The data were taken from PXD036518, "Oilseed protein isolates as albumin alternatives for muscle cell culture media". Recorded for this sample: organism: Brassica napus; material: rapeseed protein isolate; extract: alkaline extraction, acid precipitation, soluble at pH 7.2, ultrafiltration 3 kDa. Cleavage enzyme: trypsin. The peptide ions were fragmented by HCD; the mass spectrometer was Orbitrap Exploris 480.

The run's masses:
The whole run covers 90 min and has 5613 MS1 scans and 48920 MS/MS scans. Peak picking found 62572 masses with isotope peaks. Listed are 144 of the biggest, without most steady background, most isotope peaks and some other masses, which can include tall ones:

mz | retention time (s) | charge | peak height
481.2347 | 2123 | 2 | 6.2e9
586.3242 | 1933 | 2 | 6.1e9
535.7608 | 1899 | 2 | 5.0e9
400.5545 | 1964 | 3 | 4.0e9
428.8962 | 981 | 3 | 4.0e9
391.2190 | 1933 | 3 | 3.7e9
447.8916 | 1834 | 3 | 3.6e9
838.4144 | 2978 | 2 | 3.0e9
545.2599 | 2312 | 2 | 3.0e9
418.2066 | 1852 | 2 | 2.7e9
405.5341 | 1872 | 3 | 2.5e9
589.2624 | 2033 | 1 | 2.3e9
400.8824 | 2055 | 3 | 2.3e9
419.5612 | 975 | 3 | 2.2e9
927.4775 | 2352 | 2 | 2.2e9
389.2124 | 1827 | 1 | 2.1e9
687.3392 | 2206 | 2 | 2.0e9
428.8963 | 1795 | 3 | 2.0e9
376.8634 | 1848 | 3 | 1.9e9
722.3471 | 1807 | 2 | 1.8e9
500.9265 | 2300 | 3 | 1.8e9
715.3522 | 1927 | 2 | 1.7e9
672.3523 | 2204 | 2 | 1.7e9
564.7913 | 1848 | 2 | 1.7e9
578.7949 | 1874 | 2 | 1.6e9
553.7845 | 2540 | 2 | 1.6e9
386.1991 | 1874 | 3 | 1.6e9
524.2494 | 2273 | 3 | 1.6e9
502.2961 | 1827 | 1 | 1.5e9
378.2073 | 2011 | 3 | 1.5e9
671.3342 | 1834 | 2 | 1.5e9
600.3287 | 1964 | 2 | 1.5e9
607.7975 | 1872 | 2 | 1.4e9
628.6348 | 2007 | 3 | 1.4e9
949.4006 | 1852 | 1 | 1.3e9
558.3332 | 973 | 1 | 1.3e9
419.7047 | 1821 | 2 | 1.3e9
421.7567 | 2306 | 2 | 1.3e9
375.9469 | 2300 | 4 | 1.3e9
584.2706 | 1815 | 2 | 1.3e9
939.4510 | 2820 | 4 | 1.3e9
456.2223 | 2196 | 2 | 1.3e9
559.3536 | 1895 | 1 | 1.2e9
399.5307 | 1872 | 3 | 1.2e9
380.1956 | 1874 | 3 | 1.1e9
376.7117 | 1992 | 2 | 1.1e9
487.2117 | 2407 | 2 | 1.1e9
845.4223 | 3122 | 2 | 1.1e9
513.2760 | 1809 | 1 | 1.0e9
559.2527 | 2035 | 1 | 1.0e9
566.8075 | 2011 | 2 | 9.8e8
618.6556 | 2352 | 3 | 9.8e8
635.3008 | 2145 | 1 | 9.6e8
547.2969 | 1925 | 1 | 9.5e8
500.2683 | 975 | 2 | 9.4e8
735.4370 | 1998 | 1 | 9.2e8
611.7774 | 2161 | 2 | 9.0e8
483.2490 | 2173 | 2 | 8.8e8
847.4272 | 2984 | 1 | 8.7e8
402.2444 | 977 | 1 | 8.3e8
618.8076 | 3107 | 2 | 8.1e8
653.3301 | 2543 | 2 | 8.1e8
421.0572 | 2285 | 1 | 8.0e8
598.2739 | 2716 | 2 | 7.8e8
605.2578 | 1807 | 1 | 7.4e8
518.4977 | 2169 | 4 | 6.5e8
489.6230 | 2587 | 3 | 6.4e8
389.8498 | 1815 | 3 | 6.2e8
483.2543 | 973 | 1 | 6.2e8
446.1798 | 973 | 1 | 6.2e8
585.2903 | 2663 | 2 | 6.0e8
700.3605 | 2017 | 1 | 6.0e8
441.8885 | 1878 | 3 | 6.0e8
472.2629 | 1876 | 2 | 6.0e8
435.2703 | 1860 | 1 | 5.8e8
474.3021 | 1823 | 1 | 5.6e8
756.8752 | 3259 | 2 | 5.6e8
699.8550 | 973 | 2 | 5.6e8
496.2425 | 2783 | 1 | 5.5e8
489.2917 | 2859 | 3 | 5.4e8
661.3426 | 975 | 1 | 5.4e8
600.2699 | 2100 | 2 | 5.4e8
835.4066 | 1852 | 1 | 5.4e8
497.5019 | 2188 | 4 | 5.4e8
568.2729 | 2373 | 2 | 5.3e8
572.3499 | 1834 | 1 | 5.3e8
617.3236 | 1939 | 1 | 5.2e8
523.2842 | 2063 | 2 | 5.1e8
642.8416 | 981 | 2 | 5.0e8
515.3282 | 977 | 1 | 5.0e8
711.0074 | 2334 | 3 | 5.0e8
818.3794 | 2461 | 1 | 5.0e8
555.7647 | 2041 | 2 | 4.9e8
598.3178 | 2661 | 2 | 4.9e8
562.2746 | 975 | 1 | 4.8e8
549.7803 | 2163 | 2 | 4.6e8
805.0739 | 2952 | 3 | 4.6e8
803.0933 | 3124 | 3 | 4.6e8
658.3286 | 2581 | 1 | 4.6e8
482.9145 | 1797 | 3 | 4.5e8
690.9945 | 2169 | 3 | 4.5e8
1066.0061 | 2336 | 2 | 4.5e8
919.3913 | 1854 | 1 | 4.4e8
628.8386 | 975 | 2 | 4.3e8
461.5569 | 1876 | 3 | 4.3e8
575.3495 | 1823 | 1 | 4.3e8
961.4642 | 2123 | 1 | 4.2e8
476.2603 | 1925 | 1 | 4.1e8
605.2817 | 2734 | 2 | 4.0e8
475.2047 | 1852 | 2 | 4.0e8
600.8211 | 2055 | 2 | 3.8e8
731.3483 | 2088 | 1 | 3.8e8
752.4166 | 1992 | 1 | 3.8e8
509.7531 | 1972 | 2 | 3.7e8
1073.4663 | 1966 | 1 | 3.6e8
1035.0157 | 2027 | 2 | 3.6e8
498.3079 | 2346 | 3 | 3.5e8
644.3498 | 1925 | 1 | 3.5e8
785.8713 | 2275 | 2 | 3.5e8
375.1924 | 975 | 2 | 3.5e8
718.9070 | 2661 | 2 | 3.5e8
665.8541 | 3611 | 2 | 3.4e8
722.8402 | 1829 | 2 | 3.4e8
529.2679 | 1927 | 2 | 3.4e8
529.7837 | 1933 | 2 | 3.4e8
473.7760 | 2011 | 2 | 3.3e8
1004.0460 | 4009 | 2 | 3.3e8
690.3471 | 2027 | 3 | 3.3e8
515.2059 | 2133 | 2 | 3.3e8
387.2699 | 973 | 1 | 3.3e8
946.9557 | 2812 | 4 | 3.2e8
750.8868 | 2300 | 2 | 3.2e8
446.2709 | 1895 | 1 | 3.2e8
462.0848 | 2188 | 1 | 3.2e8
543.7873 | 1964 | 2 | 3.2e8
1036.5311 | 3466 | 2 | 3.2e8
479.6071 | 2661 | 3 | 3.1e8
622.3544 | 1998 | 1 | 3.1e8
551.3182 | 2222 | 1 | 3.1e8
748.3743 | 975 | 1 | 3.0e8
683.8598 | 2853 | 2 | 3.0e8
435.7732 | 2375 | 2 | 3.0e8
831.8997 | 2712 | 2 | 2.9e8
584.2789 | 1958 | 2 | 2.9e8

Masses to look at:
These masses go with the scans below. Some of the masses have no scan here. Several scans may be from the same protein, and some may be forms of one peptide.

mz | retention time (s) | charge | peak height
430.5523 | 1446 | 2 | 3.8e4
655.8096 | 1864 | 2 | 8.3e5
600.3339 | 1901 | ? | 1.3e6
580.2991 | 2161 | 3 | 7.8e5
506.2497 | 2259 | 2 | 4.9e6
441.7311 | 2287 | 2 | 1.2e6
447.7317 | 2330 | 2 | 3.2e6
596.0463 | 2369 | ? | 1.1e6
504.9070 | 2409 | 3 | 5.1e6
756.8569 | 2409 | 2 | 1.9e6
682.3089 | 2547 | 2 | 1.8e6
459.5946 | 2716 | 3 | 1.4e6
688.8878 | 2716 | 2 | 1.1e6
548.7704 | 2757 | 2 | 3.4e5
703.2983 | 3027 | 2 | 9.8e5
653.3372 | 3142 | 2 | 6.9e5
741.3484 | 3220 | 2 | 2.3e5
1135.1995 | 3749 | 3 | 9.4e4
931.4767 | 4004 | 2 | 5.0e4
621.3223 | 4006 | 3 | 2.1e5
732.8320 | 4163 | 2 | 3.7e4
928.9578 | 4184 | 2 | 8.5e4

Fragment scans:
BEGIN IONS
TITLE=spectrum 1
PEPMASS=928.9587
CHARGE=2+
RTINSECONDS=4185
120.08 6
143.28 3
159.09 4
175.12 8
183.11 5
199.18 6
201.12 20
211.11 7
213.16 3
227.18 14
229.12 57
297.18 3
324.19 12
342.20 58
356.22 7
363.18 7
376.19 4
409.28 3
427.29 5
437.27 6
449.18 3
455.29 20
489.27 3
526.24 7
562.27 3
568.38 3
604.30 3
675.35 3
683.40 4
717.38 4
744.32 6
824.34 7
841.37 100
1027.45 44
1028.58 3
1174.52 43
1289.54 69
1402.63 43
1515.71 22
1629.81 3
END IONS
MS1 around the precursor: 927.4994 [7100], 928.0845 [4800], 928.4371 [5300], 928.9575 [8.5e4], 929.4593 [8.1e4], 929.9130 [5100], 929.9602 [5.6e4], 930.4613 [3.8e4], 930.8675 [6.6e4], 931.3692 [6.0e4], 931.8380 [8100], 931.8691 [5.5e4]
Peaks accounted for: [(175.12, "y_1"), (363.18, "y_3"), (526.24, "y_4"), (744.32, "y_6"), (841.37, "y_7"), (1027.45, "y_8"), (1174.52, "y_9"), (1289.54, "y_10"), (1402.63, "y_11"), (1515.71, "y_12"), (229.12, "b_2"), (342.20, "b_3"), (455.29, "b_4"), (568.38, "b_5"), (683.40, "b_6"), (824.34, "y_7-NH3"), (211.11, "b_2-H2O"), (324.19, "b_3-H2O"), (437.27, "b_4-H2O"), (201.12, "a_2"), (427.29, "a_4"), (199.18, "internal IL-CO"), (213.16, "internal VI"), (227.18, "internal IL"), (376.19, "internal LDF"), (449.18, "internal DFW"), (489.27, "internal LLDF"), (562.27, "internal LDFW"), (120.08, "F immonium"), (159.09, "W immonium")]
ID: EVILLDFWPSMYGMR, probability 99%
From: glutathione transferase (HID58_026835, A0ABQ8CQ13)

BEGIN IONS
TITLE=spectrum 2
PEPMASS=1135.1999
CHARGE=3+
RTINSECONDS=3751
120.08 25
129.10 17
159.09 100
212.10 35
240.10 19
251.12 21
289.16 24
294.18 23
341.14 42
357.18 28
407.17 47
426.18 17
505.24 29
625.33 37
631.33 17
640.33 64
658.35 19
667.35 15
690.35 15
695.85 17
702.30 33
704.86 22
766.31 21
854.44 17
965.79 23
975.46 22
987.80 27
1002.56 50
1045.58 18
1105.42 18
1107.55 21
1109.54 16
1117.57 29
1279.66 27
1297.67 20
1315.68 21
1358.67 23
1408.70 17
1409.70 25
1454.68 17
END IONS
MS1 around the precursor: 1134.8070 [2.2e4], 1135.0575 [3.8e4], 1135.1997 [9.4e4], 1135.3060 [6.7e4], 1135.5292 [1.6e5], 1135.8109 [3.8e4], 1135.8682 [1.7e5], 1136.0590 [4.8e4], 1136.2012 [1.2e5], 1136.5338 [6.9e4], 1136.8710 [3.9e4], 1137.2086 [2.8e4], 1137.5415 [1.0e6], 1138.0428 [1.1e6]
Peaks accounted for: no assignments
ID: unassigned

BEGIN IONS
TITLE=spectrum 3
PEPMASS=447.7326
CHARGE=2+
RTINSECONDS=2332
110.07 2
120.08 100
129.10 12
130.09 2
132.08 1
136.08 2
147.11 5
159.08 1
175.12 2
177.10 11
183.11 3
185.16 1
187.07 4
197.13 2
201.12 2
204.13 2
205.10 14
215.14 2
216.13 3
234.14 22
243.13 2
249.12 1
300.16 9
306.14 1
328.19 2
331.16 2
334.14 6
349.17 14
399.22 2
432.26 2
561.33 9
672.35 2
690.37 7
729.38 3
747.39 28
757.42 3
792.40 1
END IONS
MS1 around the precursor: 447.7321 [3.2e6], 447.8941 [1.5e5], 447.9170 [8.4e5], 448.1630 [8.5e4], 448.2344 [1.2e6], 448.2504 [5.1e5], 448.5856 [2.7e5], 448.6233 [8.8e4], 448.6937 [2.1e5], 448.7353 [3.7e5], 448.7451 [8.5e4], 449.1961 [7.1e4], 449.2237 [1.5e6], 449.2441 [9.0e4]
Peaks accounted for: [(147.11, "y_1"), (234.14, "y_2"), (349.17, "y_3"), (561.33, "y_5"), (690.37, "y_6"), (747.39, "y_7"), (205.10, "b_2"), (334.14, "b_3"), (129.10, "y_1-H2O"), (130.09, "y_1-NH3"), (216.13, "y_2-H2O"), (331.16, "y_3-H2O"), (672.35, "y_6-H2O"), (729.38, "y_7-H2O"), (177.10, "a_2"), (306.14, "a_3"), (159.08, "internal GE-CO"), (187.07, "internal GE"), (215.14, "internal EL-CO"), (243.13, "internal EL"), (300.16, "internal GEL"), (328.19, "internal LVD"), (399.22, "internal GELV"), (120.08, "F immonium")]
ID: FGELVDSK, probability 99%
From: RRM domain-containing protein (HID58_015312, A0ABQ8DJN7)

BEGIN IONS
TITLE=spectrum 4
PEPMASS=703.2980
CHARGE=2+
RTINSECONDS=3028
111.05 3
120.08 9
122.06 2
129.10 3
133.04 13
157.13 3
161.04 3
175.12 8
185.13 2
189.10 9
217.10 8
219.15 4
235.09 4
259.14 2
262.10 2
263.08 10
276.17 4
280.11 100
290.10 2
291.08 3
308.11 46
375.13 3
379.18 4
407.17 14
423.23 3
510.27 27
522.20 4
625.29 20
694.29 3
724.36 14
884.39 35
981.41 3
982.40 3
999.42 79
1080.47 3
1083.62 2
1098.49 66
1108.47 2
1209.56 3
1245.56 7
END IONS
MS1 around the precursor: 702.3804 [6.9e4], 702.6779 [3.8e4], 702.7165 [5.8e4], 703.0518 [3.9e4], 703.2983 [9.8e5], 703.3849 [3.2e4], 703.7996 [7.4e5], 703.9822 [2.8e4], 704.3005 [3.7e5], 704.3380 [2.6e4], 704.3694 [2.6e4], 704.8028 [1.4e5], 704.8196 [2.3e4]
Peaks accounted for: [(175.12, "y_1"), (276.17, "y_2"), (423.23, "y_3"), (510.27, "y_4"), (625.29, "y_5"), (724.36, "y_6"), (884.39, "y_7"), (999.42, "y_8"), (1098.49, "y_9"), (1245.56, "y_10"), (308.11, "b_2"), (407.17, "b_3"), (522.20, "b_4"), (259.14, "y_2-NH3"), (981.41, "y_8-H2O"), (982.40, "y_8-NH3"), (1080.47, "y_9-H2O"), (290.10, "b_2-H2O"), (133.04, "a_1"), (280.11, "a_2"), (379.18, "a_3"), (694.29, "p-H2O++"), (375.13, "internal VDC[Carbamidomethyl]"), (120.08, "F immonium")]
ID: C[Carbamidomethyl]FVDC[Carbamidomethyl]VDSFTR, probability 99%
From: Mitochondrial import inner membrane translocase subunit (BnaA09g13040D, A0A078JX64)

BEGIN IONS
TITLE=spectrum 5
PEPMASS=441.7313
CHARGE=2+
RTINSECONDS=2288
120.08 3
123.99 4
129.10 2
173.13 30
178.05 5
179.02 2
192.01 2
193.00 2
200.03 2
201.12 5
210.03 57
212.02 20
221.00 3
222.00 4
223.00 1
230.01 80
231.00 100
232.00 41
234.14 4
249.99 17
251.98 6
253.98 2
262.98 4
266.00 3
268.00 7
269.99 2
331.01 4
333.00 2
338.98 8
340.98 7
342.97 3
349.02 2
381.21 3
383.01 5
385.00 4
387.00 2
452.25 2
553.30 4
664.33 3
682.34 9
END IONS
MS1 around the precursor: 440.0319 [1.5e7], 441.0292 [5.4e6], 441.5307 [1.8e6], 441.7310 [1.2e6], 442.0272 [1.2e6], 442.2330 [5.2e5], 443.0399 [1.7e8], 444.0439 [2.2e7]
Peaks accounted for: [(234.14, "y_2"), (381.21, "y_3"), (452.25, "y_4"), (553.30, "y_5"), (682.34, "y_6"), (201.12, "b_2"), (129.10, "y_1-H2O"), (664.33, "y_6-H2O"), (173.13, "a_2"), (120.08, "F immonium")]
ID: SLETAFSK, probability 50%; alternatively LSETAFSK, probability 40%
From: RRM domain-containing protein (HID58_015312, A0ABQ8DJN7), if the peptide is right

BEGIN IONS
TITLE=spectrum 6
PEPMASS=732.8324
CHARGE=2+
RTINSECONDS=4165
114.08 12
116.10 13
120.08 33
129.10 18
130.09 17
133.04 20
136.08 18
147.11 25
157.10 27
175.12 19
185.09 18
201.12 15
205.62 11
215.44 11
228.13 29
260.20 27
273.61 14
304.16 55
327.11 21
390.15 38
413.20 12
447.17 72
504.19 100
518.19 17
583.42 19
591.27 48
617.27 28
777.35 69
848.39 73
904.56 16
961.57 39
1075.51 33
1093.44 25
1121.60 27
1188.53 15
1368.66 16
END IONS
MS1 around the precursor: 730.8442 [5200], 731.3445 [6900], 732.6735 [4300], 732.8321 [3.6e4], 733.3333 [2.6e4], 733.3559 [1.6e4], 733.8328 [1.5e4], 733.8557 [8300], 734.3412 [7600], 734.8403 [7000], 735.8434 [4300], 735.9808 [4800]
Peaks accounted for: [(175.12, "y_1"), (304.16, "y_2"), (591.27, "y_5"), (777.35, "y_6"), (848.39, "y_7"), (1075.51, "y_10"), (390.15, "b_3"), (447.17, "b_4"), (504.19, "b_5"), (617.27, "b_6"), (129.10, "internal VG-CO"), (157.10, "internal VG"), (228.13, "internal GGL"), (120.08, "F immonium")]
ID: C[Pyro-carbamidomethyl]FVGGLAWATDER, probability 70%; alternatively anything else, probability 30%
From: RRM domain-containing protein (HID58_015312, A0ABQ8DJN7), if the peptide is right

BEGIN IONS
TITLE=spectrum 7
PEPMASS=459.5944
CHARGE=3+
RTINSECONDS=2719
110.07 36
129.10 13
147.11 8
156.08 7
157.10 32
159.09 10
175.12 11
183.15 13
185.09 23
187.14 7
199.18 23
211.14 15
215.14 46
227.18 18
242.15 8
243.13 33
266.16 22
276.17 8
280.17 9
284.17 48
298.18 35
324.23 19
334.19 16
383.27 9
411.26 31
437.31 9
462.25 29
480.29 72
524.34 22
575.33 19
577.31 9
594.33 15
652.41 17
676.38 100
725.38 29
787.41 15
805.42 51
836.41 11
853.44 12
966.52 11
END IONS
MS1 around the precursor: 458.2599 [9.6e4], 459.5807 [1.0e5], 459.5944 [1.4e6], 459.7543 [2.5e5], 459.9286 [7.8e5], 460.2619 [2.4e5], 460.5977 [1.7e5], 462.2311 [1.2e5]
Peaks accounted for: [(147.11, "y_1"), (284.17, "y_2"), (480.29, "y_4"), (594.33, "y_5"), (725.38, "y_6"), (853.44, "y_7"), (966.52, "y_8"), (185.09, "b_2"), (298.18, "b_3"), (411.26, "b_4"), (524.34, "b_5"), (652.41, "b_6"), (129.10, "y_1-H2O"), (266.16, "y_2-H2O"), (577.31, "y_5-NH3"), (836.41, "y_7-NH3"), (280.17, "b_3-H2O"), (157.10, "a_2"), (383.27, "a_4"), (183.15, "internal PL-CO"), (199.18, "internal LL-CO"), (211.14, "internal PL"), (227.18, "internal LL"), (242.15, "internal LQ"), (324.23, "internal PLL"), (334.19, "internal PVH"), (437.31, "internal PLLL"), (110.07, "H immonium")]
ID: SPLLLQMNPVHK, probability 99%
From: glutathione transferase (HID58_026835, A0ABQ8CQ13)

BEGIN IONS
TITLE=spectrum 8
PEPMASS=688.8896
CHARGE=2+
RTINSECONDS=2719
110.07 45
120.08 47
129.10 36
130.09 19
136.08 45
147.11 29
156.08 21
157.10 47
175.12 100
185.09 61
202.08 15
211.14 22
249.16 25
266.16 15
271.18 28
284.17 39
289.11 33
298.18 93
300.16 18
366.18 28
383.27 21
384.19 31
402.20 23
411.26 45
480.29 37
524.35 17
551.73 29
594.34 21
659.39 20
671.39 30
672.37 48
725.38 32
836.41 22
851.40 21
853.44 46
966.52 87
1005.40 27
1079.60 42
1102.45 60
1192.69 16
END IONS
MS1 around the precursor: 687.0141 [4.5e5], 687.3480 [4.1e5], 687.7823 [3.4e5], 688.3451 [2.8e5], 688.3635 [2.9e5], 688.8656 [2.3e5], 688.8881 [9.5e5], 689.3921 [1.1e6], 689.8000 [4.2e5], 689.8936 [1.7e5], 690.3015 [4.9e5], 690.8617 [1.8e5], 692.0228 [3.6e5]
The same neutral mass as scan 7, in a different charge state and at about the same time. The peaks in common include that scan's b_5, y_1, y_2, y_4, y_5, y_6, y_7 and y_8.
Peaks accounted for: [(147.11, "y_1"), (284.17, "y_2"), (480.29, "y_4"), (594.34, "y_5"), (725.38, "y_6"), (853.44, "y_7"), (966.52, "y_8"), (1079.60, "y_9"), (1192.69, "y_10"), (185.09, "b_2"), (298.18, "b_3"), (411.26, "b_4"), (524.35, "b_5"), (129.10, "y_1-H2O"), (130.09, "y_1-NH3"), (266.16, "y_2-H2O"), (836.41, "y_7-NH3"), (157.10, "a_2"), (383.27, "a_4"), (211.14, "internal PL"), (110.07, "H immonium")]
ID: SPLLLQMNPVHK, probability 99%
From: glutathione transferase (HID58_026835, A0ABQ8CQ13)

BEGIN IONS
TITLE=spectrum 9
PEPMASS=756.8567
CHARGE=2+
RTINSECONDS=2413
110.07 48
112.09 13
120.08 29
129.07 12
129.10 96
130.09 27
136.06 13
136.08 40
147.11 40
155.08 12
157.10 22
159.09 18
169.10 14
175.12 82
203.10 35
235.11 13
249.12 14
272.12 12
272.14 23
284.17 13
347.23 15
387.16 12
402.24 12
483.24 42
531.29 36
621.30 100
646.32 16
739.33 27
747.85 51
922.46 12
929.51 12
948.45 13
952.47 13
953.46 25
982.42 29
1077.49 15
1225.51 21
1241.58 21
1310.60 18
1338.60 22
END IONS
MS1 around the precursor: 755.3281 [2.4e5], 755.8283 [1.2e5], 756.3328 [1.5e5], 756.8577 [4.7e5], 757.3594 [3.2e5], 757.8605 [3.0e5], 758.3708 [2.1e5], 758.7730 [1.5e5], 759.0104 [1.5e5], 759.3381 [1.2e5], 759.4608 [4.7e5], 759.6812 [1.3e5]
Peaks accounted for: [(175.12, "y_1"), (402.24, "y_3"), (531.29, "y_4"), (646.32, "y_5"), (483.24, "y_7++"), (1241.58, "y_9"), (621.30, "y_9++"), (157.10, "b_2"), (272.12, "b_3"), (982.42, "b_8"), (1225.51, "b_10"), (1338.60, "b_11"), (948.45, "y_7-NH3"), (1077.49, "y_8-NH3"), (129.10, "a_2"), (1310.60, "a_11"), (747.85, "p-H2O++"), (272.14, "internal RD"), (112.09, "R-NH3 immonium"), (120.08, "F immonium"), (136.08, "Y immonium")]
ID: GVDFEYRDENLR, probability 99%
From: glutathione transferase (HID58_026835, A0ABQ8CQ13)

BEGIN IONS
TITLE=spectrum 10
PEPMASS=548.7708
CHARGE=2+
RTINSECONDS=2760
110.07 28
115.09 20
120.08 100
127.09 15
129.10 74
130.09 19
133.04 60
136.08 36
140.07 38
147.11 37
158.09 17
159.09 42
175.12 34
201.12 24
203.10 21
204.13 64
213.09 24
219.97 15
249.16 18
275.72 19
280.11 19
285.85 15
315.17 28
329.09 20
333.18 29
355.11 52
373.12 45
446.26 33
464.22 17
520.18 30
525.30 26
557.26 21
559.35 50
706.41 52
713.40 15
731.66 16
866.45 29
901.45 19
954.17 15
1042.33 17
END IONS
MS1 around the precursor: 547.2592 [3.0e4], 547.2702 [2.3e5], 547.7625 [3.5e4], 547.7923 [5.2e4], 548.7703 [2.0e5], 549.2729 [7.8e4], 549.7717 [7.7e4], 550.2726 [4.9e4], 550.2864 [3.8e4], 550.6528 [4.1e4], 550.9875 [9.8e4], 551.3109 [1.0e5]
Peaks accounted for: [(147.11, "y_1"), (204.13, "y_2"), (333.18, "y_3"), (446.26, "y_4"), (559.35, "y_5"), (706.41, "y_6"), (866.45, "y_7"), (129.10, "y_1-H2O"), (130.09, "y_1-NH3"), (315.17, "y_3-H2O"), (213.09, "b_2-H2O"), (373.12, "b_3-H2O"), (520.18, "b_4-H2O"), (203.10, "a_2"), (120.08, "F immonium"), (133.04, "C(cam) immonium")]
ID: ETC[Carbamidomethyl]FLLEGK, probability 99%
From: (S)-ureidoglycine aminohydrolase cupin domain-containing protein (HID58_052839, A0ABQ8AEB7)

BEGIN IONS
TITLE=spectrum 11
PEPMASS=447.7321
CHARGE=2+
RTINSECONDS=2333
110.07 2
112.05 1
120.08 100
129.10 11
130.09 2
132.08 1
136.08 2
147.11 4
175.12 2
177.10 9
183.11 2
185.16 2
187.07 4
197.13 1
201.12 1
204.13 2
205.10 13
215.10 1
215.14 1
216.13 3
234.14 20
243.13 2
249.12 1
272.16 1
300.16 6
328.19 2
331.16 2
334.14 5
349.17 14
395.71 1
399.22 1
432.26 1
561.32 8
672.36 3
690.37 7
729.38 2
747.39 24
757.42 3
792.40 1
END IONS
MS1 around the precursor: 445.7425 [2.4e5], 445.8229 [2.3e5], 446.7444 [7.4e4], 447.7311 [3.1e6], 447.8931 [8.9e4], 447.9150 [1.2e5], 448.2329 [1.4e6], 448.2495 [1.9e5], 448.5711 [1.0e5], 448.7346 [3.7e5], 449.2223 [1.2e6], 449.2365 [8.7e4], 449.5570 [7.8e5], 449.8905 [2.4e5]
Same precursor as scan 3 and at about the same time. The peaks in common include scan 3's b_2, b_3, y_1, y_2, y_3, y_5, y_6 and y_7.
Peaks accounted for: [(147.11, "y_1"), (234.14, "y_2"), (349.17, "y_3"), (561.32, "y_5"), (690.37, "y_6"), (747.39, "y_7"), (205.10, "b_2"), (334.14, "b_3"), (129.10, "y_1-H2O"), (130.09, "y_1-NH3"), (216.13, "y_2-H2O"), (331.16, "y_3-H2O"), (272.16, "y_5-H2O++"), (672.36, "y_6-H2O"), (729.38, "y_7-H2O"), (177.10, "a_2"), (187.07, "internal GE"), (215.10, "internal VD"), (215.14, "internal EL-CO"), (243.13, "internal EL"), (300.16, "internal GEL"), (328.19, "internal LVD"), (399.22, "internal GELV"), (120.08, "F immonium")]
ID: FGELVDSK, probability 99%
From: RRM domain-containing protein (HID58_015312, A0ABQ8DJN7)

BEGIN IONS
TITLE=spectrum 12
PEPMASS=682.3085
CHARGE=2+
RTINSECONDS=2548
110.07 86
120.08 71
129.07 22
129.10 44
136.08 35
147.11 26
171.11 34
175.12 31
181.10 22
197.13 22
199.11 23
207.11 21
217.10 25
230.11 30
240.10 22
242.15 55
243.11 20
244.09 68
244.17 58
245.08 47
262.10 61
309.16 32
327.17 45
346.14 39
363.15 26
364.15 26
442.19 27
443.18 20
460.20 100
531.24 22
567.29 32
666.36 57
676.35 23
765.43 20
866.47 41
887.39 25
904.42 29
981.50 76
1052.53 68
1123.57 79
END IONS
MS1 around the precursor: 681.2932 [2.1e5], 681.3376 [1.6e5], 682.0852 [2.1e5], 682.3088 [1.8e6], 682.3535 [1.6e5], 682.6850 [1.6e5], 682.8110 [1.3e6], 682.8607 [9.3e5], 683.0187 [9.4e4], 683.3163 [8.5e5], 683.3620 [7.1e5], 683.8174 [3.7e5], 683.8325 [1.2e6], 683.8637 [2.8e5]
Peaks accounted for: [(262.10, "y_2"), (363.15, "y_3"), (460.20, "y_4"), (531.24, "y_5"), (887.39, "y_8"), (364.15, "b_3"), (904.42, "b_8"), (244.09, "y_2-H2O"), (245.08, "y_2-NH3"), (442.19, "y_4-H2O"), (443.18, "y_4-NH3"), (217.10, "b_2-H2O"), (346.14, "b_3-H2O"), (207.11, "a_2"), (309.16, "internal PTQ-H2O"), (327.17, "internal PTQ"), (120.08, "F immonium")]
ID: FSELNQNAPTQD, probability 99%
From: Mitochondrial import inner membrane translocase subunit (BnaA09g13040D, A0A078JX64)
Likely also present: AAVAADTVVGYTAR (2+, m/z 682.86): y_1 175.12, b_3 242.15, y_5 567.29, y_6 666.36, y_7 765.43, y_8 866.47, y_9 981.50, y_10 1052.53, y_11 1123.57

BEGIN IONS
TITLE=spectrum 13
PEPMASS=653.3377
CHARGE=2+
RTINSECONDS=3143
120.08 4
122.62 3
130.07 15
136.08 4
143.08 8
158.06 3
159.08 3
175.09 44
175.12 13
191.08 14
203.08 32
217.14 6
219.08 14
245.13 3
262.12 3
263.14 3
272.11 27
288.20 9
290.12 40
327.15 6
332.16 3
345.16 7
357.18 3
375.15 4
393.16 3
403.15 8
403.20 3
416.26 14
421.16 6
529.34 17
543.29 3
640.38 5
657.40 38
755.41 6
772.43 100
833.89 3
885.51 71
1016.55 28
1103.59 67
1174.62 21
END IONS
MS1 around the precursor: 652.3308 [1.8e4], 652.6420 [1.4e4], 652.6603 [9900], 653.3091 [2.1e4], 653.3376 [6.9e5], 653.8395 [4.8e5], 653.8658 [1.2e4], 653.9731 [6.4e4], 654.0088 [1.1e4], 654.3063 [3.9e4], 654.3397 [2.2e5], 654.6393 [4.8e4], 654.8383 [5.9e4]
Peaks accounted for: [(175.12, "y_1"), (288.20, "y_2"), (416.26, "y_3"), (529.34, "y_4"), (657.40, "y_5"), (772.43, "y_6"), (885.51, "y_7"), (1016.55, "y_8"), (1103.59, "y_9"), (1174.62, "y_10"), (203.08, "b_2"), (290.12, "b_3"), (421.16, "b_4"), (640.38, "y_5-NH3"), (755.41, "y_6-NH3"), (543.29, "y_9-H2O++"), (272.11, "b_3-H2O"), (403.15, "b_4-H2O"), (175.09, "a_2"), (262.12, "a_3"), (393.16, "a_4"), (159.08, "internal AS"), (191.08, "internal SM-CO"), (217.14, "internal MI-CO"), (219.08, "internal SM"), (245.13, "internal MI"), (332.16, "internal SMI"), (357.18, "internal IDQ"), (403.20, "internal ASMI")]
ID: MASMIDQLQLR, probability 99%
From: Mitochondrial import inner membrane translocase subunit (BnaA09g13040D, A0A078JX64)

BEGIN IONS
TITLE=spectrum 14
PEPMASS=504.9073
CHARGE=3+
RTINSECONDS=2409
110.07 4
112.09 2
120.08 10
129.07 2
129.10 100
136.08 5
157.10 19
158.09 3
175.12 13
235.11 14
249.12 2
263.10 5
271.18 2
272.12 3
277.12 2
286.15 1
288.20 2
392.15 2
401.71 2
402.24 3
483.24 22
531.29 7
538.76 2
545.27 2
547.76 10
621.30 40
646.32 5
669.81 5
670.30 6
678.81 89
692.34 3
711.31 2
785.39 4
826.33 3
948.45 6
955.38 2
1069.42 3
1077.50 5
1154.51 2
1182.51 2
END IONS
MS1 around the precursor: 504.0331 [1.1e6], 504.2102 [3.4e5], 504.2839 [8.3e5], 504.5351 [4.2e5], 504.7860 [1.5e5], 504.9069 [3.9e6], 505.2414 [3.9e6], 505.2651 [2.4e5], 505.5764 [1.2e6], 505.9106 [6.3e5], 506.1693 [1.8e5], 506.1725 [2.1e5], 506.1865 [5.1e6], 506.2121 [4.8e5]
Same neutral mass as scan 9, in a different charge state and at about the same time. Shared peaks include scan 9's b_2, b_3, y_1, y_3, y_4, y_5, y_7++ and y_9++.
Peaks accounted for: [(175.12, "y_1"), (288.20, "y_2"), (402.24, "y_3"), (531.29, "y_4"), (646.32, "y_5"), (401.71, "y_6++"), (483.24, "y_7++"), (547.76, "y_8++"), (621.30, "y_9++"), (678.81, "y_10++"), (157.10, "b_2"), (272.12, "b_3"), (669.81, "b_11++"), (158.09, "y_1-NH3"), (271.18, "y_2-NH3"), (785.39, "y_6-NH3"), (948.45, "y_7-NH3"), (1077.50, "y_8-NH3"), (538.76, "y_8-H2O++"), (670.30, "y_10-NH3++"), (129.10, "a_2"), (235.11, "internal DF-CO"), (249.12, "internal FE-CO"), (263.10, "internal DF"), (277.12, "internal FE"), (392.15, "internal DFE"), (112.09, "R-NH3 immonium"), (120.08, "F immonium"), (136.08, "Y immonium")]
ID: GVDFEYRDENLR, probability 99%
From: glutathione transferase (HID58_026835, A0ABQ8CQ13)

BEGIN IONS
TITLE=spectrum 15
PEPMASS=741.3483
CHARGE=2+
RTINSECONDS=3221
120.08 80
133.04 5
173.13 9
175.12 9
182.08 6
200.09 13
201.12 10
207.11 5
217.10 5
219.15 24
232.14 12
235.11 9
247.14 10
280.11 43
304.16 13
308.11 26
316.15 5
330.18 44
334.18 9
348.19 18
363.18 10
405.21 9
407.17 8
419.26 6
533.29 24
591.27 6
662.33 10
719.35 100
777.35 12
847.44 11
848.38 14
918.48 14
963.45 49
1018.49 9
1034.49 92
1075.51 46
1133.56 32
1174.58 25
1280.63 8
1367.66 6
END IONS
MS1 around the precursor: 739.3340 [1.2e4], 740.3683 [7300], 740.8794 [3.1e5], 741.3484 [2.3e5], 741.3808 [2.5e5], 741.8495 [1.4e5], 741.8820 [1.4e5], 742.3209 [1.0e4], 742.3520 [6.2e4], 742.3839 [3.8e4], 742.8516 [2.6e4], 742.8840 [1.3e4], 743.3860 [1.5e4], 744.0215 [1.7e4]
Peaks accounted for: [(175.12, "y_1"), (304.16, "y_2"), (591.27, "y_5"), (777.35, "y_6"), (848.38, "y_7"), (1018.49, "y_9"), (1075.51, "y_10"), (1174.58, "y_11"), (308.11, "b_2"), (407.17, "b_3"), (133.04, "a_1"), (280.11, "a_2"), (120.08, "F immonium")]
ID: C[Carbamidomethyl]FVGGLAWATDER, probability 99%
From: RRM domain-containing protein (HID58_015312, A0ABQ8DJN7)

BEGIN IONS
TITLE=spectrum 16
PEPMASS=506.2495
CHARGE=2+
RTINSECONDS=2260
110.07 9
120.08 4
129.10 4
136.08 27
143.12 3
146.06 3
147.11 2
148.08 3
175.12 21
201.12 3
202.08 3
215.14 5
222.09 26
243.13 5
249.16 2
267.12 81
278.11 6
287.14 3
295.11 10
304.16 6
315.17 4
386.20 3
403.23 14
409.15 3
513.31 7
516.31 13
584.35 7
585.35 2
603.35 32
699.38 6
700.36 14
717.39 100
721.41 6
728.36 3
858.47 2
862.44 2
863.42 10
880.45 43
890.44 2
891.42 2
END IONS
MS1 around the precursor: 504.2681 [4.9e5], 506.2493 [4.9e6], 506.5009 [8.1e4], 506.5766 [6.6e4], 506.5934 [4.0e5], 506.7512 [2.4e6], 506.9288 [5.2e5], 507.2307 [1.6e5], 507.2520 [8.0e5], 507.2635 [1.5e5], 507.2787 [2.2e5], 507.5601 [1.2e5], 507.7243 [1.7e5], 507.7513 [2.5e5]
Peaks accounted for: [(175.12, "y_1"), (304.16, "y_2"), (403.23, "y_3"), (516.31, "y_4"), (603.35, "y_5"), (717.39, "y_6"), (880.45, "y_7"), (295.11, "b_2"), (409.15, "b_3"), (287.14, "y_2-NH3"), (386.20, "y_3-NH3"), (699.38, "y_6-H2O"), (700.36, "y_6-NH3"), (862.44, "y_7-H2O"), (863.42, "y_7-NH3"), (267.12, "a_2"), (201.12, "internal SL"), (202.08, "internal NS"), (278.11, "internal YN"), (315.17, "internal NSL"), (136.08, "Y immonium")]
ID: MYNSLVER, probability 99%
From: Mitochondrial import inner membrane translocase subunit (BnaA09g13040D, A0A078JX64)

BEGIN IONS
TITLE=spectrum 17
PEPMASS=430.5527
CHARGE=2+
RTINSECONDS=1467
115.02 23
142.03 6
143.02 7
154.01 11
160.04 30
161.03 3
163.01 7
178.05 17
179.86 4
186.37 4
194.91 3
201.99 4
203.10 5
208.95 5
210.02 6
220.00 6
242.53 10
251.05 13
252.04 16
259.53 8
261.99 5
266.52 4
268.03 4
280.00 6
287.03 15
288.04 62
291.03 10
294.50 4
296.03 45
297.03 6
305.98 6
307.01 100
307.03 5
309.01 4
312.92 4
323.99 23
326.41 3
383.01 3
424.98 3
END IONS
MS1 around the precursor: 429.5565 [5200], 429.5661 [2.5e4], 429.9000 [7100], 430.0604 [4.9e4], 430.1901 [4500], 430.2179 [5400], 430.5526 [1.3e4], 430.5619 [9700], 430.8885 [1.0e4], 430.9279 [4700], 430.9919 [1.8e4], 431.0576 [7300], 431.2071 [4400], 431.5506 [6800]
Peaks accounted for: no assignments
ID: no reliable match

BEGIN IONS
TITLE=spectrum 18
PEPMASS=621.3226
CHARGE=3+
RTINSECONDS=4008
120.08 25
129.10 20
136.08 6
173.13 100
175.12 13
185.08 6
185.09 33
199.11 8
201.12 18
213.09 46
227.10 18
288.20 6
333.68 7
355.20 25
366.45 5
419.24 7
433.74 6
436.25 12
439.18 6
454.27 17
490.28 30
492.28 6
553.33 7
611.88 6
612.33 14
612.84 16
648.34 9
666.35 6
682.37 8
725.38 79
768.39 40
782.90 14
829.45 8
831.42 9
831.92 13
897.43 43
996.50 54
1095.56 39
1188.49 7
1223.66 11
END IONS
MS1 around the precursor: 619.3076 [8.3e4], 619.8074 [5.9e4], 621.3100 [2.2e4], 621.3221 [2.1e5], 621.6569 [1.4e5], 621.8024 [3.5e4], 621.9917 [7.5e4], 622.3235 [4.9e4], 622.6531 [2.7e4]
Peaks accounted for: [(175.12, "y_1"), (288.20, "y_2"), (419.24, "y_3"), (490.28, "y_4"), (768.39, "y_6"), (897.43, "y_7"), (996.50, "y_8"), (1095.56, "y_9"), (1223.66, "y_10"), (612.33, "y_10++"), (725.38, "y_12++"), (782.90, "y_13++"), (831.42, "y_14++"), (201.12, "b_2"), (433.74, "b_8++"), (173.13, "a_2"), (185.09, "internal PD-CO"), (199.11, "internal PE-CO"), (213.09, "internal PD"), (227.10, "internal PE"), (355.20, "internal PEK"), (439.18, "internal PDPE"), (454.27, "internal PEKV"), (553.33, "internal PEKVV"), (666.35, "internal PDPEKV"), (682.37, "internal PEKVVE"), (120.08, "F immonium"), (612.84, "y_10++ M+1"), (831.92, "y_14++ M+1")]
ID: SLPDPEKVVEFMAMLR, probability 99%
From: glutathione transferase (HID58_026835, A0ABQ8CQ13)

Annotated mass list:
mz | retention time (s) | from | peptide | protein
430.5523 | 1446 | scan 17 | unlabelled | -
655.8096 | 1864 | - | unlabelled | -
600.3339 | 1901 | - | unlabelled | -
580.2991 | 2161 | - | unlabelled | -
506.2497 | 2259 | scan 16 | MYNSLVER | Mitochondrial import inner membrane translocase subunit (A0A078JX64)
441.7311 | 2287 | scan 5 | SLETAFSK (uncertain) | RRM domain-containing protein (A0ABQ8DJN7), if the peptide is right
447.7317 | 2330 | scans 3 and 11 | FGELVDSK | RRM domain-containing protein (A0ABQ8DJN7)
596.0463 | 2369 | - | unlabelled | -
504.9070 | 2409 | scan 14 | GVDFEYRDENLR | glutathione transferase (A0ABQ8CQ13)
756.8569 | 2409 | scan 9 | GVDFEYRDENLR | glutathione transferase (A0ABQ8CQ13)
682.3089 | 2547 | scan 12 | FSELNQNAPTQD | Mitochondrial import inner membrane translocase subunit (A0A078JX64)
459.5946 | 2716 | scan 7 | SPLLLQMNPVHK | glutathione transferase (A0ABQ8CQ13)
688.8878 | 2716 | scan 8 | SPLLLQMNPVHK | glutathione transferase (A0ABQ8CQ13)
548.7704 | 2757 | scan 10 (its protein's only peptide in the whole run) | ETC[Carbamidomethyl]FLLEGK | (S)-ureidoglycine aminohydrolase cupin domain-containing protein (A0ABQ8AEB7) (rests on one peptide)
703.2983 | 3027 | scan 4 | C[Carbamidomethyl]FVDC[Carbamidomethyl]VDSFTR | Mitochondrial import inner membrane translocase subunit (A0A078JX64)
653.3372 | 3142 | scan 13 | MASMIDQLQLR | Mitochondrial import inner membrane translocase subunit (A0A078JX64)
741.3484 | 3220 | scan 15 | C[Carbamidomethyl]FVGGLAWATDER | RRM domain-containing protein (A0ABQ8DJN7)
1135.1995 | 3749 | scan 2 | unlabelled | -
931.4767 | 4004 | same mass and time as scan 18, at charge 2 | SLPDPEKVVEFMAMLR | glutathione transferase (A0ABQ8CQ13)
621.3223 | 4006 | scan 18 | SLPDPEKVVEFMAMLR | glutathione transferase (A0ABQ8CQ13)
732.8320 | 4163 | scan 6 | C[Pyro-carbamidomethyl]FVGGLAWATDER (uncertain) | RRM domain-containing protein (A0ABQ8DJN7), if the peptide is right
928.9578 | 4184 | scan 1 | EVILLDFWPSMYGMR | glutathione transferase (A0ABQ8CQ13)

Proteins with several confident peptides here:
- Scans 1, 7, 8, 9, 14 and 18: 4 peptides of glutathione transferase (HID58_026835, A0ABQ8CQ13). These scans cover residues 4-18, 27-38, 41-52 and 198-213 of its 866 residues.
- Scans 3, 11 and 15: 2 peptides of RRM domain-containing protein (HID58_015312, A0ABQ8DJN7). These scans cover residues 10-22 and 31-38 of its 179 residues. Scans 5 and 6 may belong here too.
- Scans 4, 12, 13 and 16: 4 peptides of Mitochondrial import inner membrane translocase subunit (BnaA09g13040D, A0A078JX64). These scans cover residues 20-30, 35-53 and 82-93 of its 93 residues.